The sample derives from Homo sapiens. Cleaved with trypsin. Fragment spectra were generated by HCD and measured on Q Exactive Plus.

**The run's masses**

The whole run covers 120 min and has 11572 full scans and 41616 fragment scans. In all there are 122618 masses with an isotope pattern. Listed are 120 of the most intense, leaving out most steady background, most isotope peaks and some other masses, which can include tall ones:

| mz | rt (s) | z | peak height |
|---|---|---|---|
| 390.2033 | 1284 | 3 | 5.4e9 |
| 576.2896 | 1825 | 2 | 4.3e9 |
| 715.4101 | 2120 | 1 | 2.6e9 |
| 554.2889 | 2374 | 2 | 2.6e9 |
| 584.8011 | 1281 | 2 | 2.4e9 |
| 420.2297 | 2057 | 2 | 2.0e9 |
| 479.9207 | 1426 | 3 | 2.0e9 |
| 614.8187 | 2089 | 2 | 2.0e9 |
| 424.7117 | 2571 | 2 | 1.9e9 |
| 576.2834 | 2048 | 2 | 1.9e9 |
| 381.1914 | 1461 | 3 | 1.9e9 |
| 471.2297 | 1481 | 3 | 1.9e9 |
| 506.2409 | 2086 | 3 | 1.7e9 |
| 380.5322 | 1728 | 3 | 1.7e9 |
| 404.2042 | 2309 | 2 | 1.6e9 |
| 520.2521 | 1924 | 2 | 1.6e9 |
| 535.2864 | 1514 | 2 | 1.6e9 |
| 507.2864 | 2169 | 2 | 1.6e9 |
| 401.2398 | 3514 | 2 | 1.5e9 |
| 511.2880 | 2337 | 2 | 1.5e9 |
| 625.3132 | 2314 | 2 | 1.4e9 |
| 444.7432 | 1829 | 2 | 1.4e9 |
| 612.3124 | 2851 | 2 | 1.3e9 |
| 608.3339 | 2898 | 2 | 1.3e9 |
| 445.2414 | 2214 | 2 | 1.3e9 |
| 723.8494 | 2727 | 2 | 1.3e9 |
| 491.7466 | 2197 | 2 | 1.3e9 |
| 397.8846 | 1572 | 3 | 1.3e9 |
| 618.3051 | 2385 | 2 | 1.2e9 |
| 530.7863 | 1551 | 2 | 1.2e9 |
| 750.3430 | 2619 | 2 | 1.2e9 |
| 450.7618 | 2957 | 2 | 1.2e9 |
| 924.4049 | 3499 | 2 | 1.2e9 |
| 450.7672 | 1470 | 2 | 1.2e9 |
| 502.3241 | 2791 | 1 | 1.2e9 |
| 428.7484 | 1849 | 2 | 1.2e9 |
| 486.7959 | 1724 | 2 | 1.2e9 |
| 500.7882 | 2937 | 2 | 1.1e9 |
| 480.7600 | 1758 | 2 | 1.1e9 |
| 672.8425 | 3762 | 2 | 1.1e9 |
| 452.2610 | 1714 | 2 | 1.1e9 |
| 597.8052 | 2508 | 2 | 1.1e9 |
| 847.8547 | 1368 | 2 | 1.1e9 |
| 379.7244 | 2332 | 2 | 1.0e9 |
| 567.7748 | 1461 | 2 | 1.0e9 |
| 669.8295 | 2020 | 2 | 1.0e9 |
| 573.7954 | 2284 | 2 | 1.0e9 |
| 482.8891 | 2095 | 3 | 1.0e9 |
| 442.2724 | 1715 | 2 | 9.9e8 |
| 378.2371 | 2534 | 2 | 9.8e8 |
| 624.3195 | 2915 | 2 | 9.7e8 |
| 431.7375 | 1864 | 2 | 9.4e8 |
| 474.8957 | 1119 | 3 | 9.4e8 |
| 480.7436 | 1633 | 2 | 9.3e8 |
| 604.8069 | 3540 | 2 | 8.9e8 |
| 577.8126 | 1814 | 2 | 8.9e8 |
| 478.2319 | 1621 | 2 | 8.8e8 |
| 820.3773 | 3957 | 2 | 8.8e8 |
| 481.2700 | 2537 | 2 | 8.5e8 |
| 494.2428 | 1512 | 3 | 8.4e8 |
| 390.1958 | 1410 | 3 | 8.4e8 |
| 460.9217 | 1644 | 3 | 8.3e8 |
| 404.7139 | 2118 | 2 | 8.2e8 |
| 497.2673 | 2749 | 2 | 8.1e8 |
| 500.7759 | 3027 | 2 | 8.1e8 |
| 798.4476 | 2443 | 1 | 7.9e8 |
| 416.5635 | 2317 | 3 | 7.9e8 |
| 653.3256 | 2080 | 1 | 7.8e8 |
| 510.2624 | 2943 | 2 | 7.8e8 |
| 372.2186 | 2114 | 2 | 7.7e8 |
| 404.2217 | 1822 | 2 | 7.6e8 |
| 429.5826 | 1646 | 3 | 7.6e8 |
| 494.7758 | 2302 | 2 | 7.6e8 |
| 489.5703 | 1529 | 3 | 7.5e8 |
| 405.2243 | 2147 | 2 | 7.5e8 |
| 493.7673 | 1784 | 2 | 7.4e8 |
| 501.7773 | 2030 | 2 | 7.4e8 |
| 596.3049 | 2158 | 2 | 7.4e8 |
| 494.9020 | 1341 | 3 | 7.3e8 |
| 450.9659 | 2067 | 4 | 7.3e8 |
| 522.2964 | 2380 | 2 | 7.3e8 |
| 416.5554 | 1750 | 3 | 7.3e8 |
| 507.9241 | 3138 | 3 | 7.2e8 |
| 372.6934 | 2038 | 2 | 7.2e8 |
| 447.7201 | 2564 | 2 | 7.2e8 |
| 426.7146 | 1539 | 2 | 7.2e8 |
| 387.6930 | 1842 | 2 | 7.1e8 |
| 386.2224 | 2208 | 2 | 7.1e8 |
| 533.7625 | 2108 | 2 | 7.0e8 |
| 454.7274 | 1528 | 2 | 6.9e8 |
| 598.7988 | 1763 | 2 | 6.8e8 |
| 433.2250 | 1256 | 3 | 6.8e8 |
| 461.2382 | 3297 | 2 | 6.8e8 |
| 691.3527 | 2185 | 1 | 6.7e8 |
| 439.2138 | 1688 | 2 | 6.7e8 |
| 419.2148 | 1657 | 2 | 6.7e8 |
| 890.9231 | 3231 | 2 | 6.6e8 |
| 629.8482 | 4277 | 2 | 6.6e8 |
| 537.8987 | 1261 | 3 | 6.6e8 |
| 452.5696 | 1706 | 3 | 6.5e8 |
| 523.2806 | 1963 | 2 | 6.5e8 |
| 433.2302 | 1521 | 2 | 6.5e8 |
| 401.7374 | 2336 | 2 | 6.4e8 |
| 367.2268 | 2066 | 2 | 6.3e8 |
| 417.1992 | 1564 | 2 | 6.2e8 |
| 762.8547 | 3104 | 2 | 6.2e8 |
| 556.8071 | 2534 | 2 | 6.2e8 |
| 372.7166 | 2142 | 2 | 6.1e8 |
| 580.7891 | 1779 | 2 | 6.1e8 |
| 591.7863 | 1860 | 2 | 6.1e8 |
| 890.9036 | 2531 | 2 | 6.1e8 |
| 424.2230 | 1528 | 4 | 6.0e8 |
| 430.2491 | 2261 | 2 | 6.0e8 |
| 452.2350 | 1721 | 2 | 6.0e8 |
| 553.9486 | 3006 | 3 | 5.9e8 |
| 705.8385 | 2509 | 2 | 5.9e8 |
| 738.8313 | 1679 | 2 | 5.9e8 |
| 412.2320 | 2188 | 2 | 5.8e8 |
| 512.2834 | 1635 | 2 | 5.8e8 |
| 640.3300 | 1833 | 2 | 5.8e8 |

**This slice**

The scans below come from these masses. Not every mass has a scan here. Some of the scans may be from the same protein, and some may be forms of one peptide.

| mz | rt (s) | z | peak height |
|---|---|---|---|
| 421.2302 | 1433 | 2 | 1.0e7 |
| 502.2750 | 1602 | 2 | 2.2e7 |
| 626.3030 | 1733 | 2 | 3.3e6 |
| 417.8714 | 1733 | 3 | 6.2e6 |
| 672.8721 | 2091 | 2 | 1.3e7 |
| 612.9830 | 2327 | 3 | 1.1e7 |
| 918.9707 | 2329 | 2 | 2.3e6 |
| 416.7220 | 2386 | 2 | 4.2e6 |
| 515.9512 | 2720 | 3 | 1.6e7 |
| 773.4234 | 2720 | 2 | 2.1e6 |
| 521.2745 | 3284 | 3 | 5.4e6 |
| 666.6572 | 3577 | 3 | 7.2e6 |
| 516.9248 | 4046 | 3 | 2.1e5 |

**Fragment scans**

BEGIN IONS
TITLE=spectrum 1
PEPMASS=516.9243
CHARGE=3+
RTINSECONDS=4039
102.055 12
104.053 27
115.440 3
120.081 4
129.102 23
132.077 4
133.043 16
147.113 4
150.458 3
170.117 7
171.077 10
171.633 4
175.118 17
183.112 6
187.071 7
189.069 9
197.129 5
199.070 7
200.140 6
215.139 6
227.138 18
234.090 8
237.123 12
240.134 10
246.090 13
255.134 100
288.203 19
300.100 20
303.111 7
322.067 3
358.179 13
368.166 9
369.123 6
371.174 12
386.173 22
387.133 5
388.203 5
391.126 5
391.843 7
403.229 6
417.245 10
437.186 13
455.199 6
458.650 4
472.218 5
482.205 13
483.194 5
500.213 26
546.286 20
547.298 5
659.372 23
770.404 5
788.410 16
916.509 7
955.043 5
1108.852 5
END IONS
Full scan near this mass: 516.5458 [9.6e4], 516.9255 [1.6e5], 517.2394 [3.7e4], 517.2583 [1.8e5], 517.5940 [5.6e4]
Peak labels:
102.055 immonium E
133.043 a1
175.118 y1
234.090 a2
288.203 y2
391.126 b3
417.245 y3
437.186 b7-NH3(2+)
546.286 y4
659.372 y5
770.404 y6-H2O
788.410 y6
916.509 y7
Proposed peptide: C[Carbamidomethyl]TELEKEIEELR
ID confidence: near certain, 99%
Alternative assignments: nothing close
Source protein: GRIP and coiled-coil domain-containing protein 2 (GCC2, Q8IWJ2)

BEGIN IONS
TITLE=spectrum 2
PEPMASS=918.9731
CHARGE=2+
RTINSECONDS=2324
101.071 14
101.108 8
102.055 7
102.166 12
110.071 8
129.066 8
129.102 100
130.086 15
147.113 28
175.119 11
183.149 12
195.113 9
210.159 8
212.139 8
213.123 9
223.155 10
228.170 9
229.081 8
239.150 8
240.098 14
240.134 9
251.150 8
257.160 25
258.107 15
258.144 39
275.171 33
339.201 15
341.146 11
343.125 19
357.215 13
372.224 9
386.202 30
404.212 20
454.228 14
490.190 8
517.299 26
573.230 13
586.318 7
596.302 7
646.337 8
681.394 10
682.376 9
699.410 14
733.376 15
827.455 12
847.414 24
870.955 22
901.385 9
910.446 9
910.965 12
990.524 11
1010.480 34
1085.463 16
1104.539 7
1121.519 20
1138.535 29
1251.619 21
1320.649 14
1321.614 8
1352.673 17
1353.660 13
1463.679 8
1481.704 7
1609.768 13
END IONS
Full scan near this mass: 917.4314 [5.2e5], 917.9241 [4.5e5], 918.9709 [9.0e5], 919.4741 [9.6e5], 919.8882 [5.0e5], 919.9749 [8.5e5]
Peak labels:
101.071 immonium Q
101.108 a1
102.055 immonium E
129.102 y1-H2O
130.086 y1-NH3
147.113 y1
210.159 b2-H2O
228.170 b2
240.098 internal EQ-H2O
257.160 y2-H2O
258.107 internal EQ
258.144 y2-NH3
275.171 y2
339.201 b3-H2O
357.215 b3
386.202 y3-H2O
404.212 y3
517.299 y4
586.318 b5
596.302 b10(2+)
646.337 y5
681.394 b6-H2O
682.376 b6-NH3
699.410 b6
733.376 y6
827.455 b7
847.414 y7
910.446 precursor-NH3(2+)
990.524 b8
1010.480 y8
1121.519 y9-NH3
1138.535 y9
1251.619 y10
1320.649 b11
1352.673 y11
1609.768 y13
Proposed peptide: KVEQTIQYNSELEQK
ID confidence: near certain, 99%
Alternative assignments: nothing close
Source protein: GRIP and coiled-coil domain-containing protein 2 (GCC2, Q8IWJ2)

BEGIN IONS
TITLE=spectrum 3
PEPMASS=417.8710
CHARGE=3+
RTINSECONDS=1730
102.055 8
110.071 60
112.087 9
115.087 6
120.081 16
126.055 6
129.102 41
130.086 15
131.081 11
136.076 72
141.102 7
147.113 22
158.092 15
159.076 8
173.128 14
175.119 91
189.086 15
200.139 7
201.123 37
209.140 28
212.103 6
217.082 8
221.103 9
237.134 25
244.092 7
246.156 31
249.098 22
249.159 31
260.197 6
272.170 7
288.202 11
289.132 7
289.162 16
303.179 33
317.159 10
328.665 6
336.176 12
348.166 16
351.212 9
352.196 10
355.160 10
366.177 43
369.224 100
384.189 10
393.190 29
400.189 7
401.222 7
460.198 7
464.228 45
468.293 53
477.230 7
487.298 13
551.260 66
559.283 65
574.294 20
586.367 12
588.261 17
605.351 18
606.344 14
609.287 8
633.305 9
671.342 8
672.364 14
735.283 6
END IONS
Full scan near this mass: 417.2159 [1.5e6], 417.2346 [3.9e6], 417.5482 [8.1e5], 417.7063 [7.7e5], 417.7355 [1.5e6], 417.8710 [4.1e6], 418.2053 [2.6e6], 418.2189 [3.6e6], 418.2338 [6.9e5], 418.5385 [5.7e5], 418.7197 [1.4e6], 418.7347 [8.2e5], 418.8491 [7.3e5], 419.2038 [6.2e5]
Peak labels:
102.055 immonium E
112.087 immonium R-NH3
158.092 y1-NH3
175.119 y1
189.086 a2
217.082 b2
289.132 y2-NH3
393.190 y3
464.228 y4
551.260 y5
588.261 b5
Proposed peptide: SEKDQLSASMR
ID confidence: near certain, 99%
Alternative assignments: nothing close
Source protein: GRIP and coiled-coil domain-containing protein 2 (GCC2, Q8IWJ2)

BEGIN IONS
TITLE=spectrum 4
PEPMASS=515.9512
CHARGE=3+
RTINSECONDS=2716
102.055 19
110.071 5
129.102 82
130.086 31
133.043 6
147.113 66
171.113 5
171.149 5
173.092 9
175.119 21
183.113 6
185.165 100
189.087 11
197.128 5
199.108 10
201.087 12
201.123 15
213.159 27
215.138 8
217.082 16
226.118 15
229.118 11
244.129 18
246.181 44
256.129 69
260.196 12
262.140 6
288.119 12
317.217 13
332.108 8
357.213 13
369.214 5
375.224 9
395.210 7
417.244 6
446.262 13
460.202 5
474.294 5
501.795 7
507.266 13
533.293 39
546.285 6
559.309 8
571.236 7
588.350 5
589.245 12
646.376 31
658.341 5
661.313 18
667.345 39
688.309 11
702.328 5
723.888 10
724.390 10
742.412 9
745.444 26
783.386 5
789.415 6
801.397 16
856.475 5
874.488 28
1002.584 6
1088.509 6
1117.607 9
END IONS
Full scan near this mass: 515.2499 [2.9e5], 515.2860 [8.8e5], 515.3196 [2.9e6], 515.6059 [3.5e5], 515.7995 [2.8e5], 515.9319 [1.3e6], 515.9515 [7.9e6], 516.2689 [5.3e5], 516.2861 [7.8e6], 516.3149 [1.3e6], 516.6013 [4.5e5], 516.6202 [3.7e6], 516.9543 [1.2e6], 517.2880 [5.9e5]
Peak labels:
102.055 immonium E
129.102 y1-H2O
130.086 y1-NH3
147.113 y1
173.092 internal AE-CO
183.113 internal LS-H2O
185.165 a2
189.087 internal SE-CO
201.087 internal AE
201.123 internal LS
213.159 b2
217.082 internal SE
229.118 internal EV
244.129 internal DK
246.181 y2
288.119 internal SAE
332.108 internal SED
357.213 y3-H2O
375.224 y3
446.262 y4
460.202 internal SEDK
501.795 y9(2+)
533.293 y5
559.309 y10(2+)
646.376 y6
658.341 y12-H2O(2+)
667.345 y12(2+)
723.888 y13(2+)
724.390 y13(2+) 13C
745.444 y7
783.386 b7-H2O
801.397 b7
856.475 y8-H2O
874.488 y8
1002.584 y9
1117.607 y10
Proposed peptide: VLSEDKEVLSAEVK
ID confidence: near certain, 99%
Alternative assignments: nothing close
Source protein: GRIP and coiled-coil domain-containing protein 2 (GCC2, Q8IWJ2)

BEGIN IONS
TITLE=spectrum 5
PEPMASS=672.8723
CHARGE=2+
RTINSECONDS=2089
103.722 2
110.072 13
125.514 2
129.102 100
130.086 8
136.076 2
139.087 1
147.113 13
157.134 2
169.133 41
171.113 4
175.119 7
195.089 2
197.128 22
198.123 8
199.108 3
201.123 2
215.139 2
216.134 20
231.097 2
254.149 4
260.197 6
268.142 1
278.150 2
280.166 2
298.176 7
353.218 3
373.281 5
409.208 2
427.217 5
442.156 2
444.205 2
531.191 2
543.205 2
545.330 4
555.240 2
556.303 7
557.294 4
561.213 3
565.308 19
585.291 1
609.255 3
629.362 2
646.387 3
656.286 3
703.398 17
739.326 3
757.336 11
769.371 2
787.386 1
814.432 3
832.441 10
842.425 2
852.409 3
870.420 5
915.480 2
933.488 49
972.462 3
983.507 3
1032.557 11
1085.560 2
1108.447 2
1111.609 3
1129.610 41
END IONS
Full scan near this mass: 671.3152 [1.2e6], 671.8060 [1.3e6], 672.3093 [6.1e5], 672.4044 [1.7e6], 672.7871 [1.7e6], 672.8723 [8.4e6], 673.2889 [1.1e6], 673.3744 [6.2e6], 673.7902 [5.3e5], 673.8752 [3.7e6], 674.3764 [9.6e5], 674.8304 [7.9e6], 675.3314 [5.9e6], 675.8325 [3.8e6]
Peak labels:
129.102 y1-H2O
130.086 y1-NH3
147.113 y1
169.133 internal PV-CO
197.128 internal PV
198.123 b2-H2O
199.108 b2-NH3
201.123 internal VT
216.134 b2
231.097 internal TE
260.197 y2
280.166 internal PVT-H2O
298.176 internal PVT
373.281 y3
427.217 internal PVTE
545.330 y5
556.303 y11-H2O(2+)
565.308 y11(2+)
585.291 internal PVTEGT
629.362 y12(2+)
703.398 y7
814.432 y8-H2O
832.441 y8
915.480 y9-H2O
933.488 y9
972.462 b10
1032.557 y10
1111.609 y11-H2O
1129.610 y11
Proposed peptide: SKPVTEGTGDIIK
ID confidence: near certain, 99%
Alternative assignments: nothing close
Source protein: GRIP and coiled-coil domain-containing protein 2 (GCC2, Q8IWJ2)

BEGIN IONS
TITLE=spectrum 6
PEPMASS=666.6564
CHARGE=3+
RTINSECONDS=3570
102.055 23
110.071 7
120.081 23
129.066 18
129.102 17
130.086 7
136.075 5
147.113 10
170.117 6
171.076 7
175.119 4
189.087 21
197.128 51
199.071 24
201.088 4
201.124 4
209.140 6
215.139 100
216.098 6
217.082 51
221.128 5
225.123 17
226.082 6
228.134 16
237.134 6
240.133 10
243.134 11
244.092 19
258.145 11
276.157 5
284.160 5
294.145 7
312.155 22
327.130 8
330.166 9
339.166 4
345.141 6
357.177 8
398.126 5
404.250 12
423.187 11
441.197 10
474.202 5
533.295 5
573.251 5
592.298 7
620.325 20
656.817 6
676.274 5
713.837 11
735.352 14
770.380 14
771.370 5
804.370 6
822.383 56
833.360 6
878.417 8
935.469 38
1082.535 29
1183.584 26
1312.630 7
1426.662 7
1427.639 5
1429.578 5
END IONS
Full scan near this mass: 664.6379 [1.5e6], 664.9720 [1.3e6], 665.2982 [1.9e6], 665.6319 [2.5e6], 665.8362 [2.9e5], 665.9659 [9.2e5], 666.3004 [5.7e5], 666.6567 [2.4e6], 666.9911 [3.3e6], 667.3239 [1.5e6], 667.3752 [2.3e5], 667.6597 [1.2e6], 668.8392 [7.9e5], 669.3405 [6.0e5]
Peak labels:
102.055 a1
120.081 immonium F
129.102 y1-H2O
130.086 y1-NH3
147.113 y1
189.087 internal SE-CO
199.071 internal SE-H2O
201.124 internal IS
215.139 a2
216.098 internal NE-CO
217.082 internal SE
225.123 b2-H2O
226.082 internal NE-H2O
228.134 internal LN
243.134 b2
244.092 internal NE
258.145 y2-H2O
276.157 y2
312.155 b3-H2O
327.130 internal NET-H2O
330.166 b3
339.166 internal ELN-H2O
345.141 internal NET
357.177 internal ELN
404.250 y3
441.197 b4-H2O
533.295 y4
592.298 y10(2+)
620.325 y5
656.817 y11(2+)
713.837 y12(2+)
735.352 y6
770.380 y13(2+)
804.370 y7-H2O
822.383 y7
878.417 y15(2+)
935.469 y8
1082.535 y9
1183.584 y10
1312.630 y11
1426.662 y12
Proposed peptide: EISELNETFLSDSEKEK
ID confidence: near certain, 99%
Alternative assignments: nothing close
Source protein: GRIP and coiled-coil domain-containing protein 2 (GCC2, Q8IWJ2)

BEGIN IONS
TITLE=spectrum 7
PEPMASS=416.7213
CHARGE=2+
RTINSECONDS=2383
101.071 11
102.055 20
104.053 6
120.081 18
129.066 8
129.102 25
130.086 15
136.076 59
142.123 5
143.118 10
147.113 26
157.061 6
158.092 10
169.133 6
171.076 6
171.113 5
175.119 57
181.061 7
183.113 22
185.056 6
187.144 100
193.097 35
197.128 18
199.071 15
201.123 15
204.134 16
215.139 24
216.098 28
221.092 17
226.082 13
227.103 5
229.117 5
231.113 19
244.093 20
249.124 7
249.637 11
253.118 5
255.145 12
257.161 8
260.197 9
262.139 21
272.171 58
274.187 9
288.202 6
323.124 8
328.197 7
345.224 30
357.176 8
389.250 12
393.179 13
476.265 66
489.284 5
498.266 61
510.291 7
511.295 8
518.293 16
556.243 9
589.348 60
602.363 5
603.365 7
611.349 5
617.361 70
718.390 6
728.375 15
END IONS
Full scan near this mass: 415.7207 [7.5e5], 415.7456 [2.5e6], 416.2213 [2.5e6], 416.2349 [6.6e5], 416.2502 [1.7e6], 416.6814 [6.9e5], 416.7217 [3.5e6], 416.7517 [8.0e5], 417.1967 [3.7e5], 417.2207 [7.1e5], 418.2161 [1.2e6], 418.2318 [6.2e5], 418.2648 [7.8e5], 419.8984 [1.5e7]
Peak labels:
102.055 immonium E
104.053 immonium M
158.092 y1-NH3
175.119 y1
216.098 a2
226.082 b2-H2O
244.093 b2
257.161 y2-NH3
274.187 y2
328.197 y3-NH3
345.224 y3
357.176 b3
476.265 y4
589.348 y5
718.390 y6
Proposed peptide: NELMAVR
ID confidence: near certain, 99%
Alternative assignments: nothing close
Source protein: GRIP and coiled-coil domain-containing protein 2 (GCC2, Q8IWJ2)

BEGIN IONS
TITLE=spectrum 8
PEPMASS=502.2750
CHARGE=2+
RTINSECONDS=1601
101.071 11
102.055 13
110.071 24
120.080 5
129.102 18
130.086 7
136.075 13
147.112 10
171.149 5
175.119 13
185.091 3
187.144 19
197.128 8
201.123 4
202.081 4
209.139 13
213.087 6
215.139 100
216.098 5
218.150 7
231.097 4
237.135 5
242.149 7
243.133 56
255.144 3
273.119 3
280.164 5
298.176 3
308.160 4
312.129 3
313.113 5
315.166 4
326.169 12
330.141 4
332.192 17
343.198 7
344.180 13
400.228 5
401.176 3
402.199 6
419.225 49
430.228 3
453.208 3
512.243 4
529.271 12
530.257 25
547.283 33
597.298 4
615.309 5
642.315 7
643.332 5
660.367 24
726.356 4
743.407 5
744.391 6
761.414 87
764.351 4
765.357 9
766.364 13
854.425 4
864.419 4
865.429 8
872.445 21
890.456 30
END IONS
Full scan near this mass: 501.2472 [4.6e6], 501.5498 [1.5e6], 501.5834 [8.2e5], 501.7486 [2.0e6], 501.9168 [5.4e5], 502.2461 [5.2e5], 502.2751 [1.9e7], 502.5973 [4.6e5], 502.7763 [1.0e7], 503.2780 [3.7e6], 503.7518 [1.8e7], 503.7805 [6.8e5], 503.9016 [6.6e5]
Peak labels:
101.071 immonium Q
102.055 immonium E
129.102 y1-H2O
130.086 y1-NH3
147.112 y1
201.123 y2-NH3
202.081 internal SN
213.087 internal ET-H2O
215.139 a2
216.098 internal QS
218.150 y2
231.097 internal ET
242.149 internal LQ
243.133 b2
273.119 internal SNA
312.129 internal QSN-H2O
315.166 y3-NH3
326.169 b3-H2O
330.141 internal QSN
332.192 y3
343.198 internal TLQ
344.180 b3
401.176 internal QSNA
402.199 y4-NH3
419.225 y4
430.228 internal TLQS
529.271 y5-H2O
530.257 y5-NH3
547.283 y5
660.367 y6
743.407 y7-H2O
744.391 y7-NH3
761.414 y7
872.445 y8-H2O
890.456 y8
Proposed peptide: IETLQSNAK
ID confidence: near certain, 99%
Alternative assignments: nothing close
Source protein: GRIP and coiled-coil domain-containing protein 2 (GCC2, Q8IWJ2)

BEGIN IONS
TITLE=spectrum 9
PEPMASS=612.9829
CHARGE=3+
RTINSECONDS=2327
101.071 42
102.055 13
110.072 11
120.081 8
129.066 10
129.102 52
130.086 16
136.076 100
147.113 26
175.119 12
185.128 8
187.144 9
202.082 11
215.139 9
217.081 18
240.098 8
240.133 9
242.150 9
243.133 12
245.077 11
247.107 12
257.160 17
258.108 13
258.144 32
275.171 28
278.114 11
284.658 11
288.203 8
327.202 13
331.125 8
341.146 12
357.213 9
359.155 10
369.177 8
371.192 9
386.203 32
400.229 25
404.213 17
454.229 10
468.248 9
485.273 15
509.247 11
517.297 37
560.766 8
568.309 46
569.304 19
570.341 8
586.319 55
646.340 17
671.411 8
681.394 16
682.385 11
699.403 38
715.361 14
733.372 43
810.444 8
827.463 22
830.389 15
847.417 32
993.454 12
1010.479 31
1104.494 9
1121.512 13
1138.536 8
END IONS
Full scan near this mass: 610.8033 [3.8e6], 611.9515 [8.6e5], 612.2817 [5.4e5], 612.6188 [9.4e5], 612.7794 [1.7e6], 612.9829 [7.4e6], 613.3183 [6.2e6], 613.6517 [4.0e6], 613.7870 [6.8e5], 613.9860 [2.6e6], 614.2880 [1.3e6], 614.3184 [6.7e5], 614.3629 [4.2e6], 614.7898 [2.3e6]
Same neutral mass as scan 2, in a different charge state and at about the same time. The peaks in common include scan 2's y2, y3, y4, y5, y6, y7, y8 and y9.
Peak labels:
101.071 immonium Q
102.055 immonium E
129.102 y1-H2O
130.086 y1-NH3
136.076 immonium Y
147.113 y1
187.144 internal TI-CO
202.082 internal NS
215.139 internal TI
217.081 internal SE
240.098 internal EQ-H2O
242.150 internal IQ
243.133 internal EL
257.160 y2-H2O
258.108 internal EQ
258.144 y2-NH3
275.171 y2
278.114 internal YN
284.658 b5-H2O(2+)
331.125 internal NSE
341.146 internal EQT-H2O
357.213 b3
359.155 internal EQT
371.192 internal LEQ
386.203 y3-H2O
404.213 y3
468.248 b4-NH3
485.273 b4
517.297 y4
560.766 y9-H2O(2+)
568.309 b5-H2O
586.319 b5
646.340 y5
671.411 a6
681.394 b6-H2O
699.403 b6
715.361 y6-H2O
733.372 y6
827.463 b7
830.389 y7-NH3
847.417 y7
993.454 y8-NH3
1010.479 y8
1121.512 y9-NH3
1138.536 y9
Proposed peptide: KVEQTIQYNSELEQK
ID confidence: near certain, 99%
Alternative assignments: nothing close
Source protein: GRIP and coiled-coil domain-containing protein 2 (GCC2, Q8IWJ2)

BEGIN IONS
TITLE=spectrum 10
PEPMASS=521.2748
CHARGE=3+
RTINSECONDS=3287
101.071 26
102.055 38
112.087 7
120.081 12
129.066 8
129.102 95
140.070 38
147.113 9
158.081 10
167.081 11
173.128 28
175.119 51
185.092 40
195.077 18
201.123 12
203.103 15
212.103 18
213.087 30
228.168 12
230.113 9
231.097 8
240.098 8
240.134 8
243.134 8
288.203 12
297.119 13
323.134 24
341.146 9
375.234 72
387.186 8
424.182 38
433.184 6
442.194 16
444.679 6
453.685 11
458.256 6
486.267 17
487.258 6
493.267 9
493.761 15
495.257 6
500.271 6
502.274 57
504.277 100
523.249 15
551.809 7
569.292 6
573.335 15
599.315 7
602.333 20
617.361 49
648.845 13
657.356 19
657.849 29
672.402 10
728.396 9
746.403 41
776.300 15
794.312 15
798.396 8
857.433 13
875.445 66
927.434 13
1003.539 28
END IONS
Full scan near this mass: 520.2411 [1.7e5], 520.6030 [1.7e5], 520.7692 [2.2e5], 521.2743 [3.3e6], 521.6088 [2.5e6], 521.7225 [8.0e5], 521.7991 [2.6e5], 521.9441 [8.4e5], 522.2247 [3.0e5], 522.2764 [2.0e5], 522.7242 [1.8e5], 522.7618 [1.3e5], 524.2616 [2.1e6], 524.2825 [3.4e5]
Peak labels:
101.071 immonium Q
102.055 a1
112.087 immonium R-NH3
173.128 internal TV-CO
175.119 y1
201.123 internal TV
203.103 a2
212.103 internal TQ-H2O
213.087 b2-H2O
228.168 internal VK
230.113 internal TQ
231.097 b2
243.134 internal EL
288.203 y2
341.146 b3-H2O
375.234 y3
387.186 internal KEE
442.194 b4-H2O
486.267 y4-H2O
493.267 y8-H2O(2+)
493.761 y8-NH3(2+)
500.271 internal KEEL
502.274 y8(2+)
504.277 y4
551.809 y9(2+)
602.333 y10(2+)
617.361 y5
657.356 y11-H2O(2+)
657.849 y11-NH3(2+)
728.396 y6-H2O
746.403 y6
798.396 b7-H2O
857.433 y7-H2O
875.445 y7
927.434 b8-H2O
1003.539 y8
Proposed peptide: ETQTVKEELESLR
ID confidence: near certain, 99%
Alternative assignments: nothing close
Source protein: GRIP and coiled-coil domain-containing protein 2 (GCC2, Q8IWJ2)

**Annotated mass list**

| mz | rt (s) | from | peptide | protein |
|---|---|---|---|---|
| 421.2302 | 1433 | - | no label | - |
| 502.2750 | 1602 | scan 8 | IETLQSNAK | GCC2 |
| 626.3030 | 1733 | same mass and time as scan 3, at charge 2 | SEKDQLSASMR | GCC2 |
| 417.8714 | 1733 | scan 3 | SEKDQLSASMR | GCC2 |
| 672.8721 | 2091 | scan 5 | SKPVTEGTGDIIK | GCC2 |
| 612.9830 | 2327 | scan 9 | KVEQTIQYNSELEQK | GCC2 |
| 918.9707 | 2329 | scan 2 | KVEQTIQYNSELEQK | GCC2 |
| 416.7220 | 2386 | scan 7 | NELMAVR | GCC2 |
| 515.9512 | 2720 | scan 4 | VLSEDKEVLSAEVK | GCC2 |
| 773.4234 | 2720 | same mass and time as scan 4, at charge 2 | VLSEDKEVLSAEVK | GCC2 |
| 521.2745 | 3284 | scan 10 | ETQTVKEELESLR | GCC2 |
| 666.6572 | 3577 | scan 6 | EISELNETFLSDSEKEK | GCC2 |
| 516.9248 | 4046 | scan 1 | C[Carbamidomethyl]TELEKEIEELR | GCC2 |

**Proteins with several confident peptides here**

- Scans 1, 2, 3, 4, 5, 6, 7, 8, 9 and 10: 9 peptides of GRIP and coiled-coil domain-containing protein 2 (GCC2, Q8IWJ2). These scans cover residues 48-72, 136-142, 436-452, 630-644, 675-688, 987-1010 and 1075-1083 of its 1684 residues.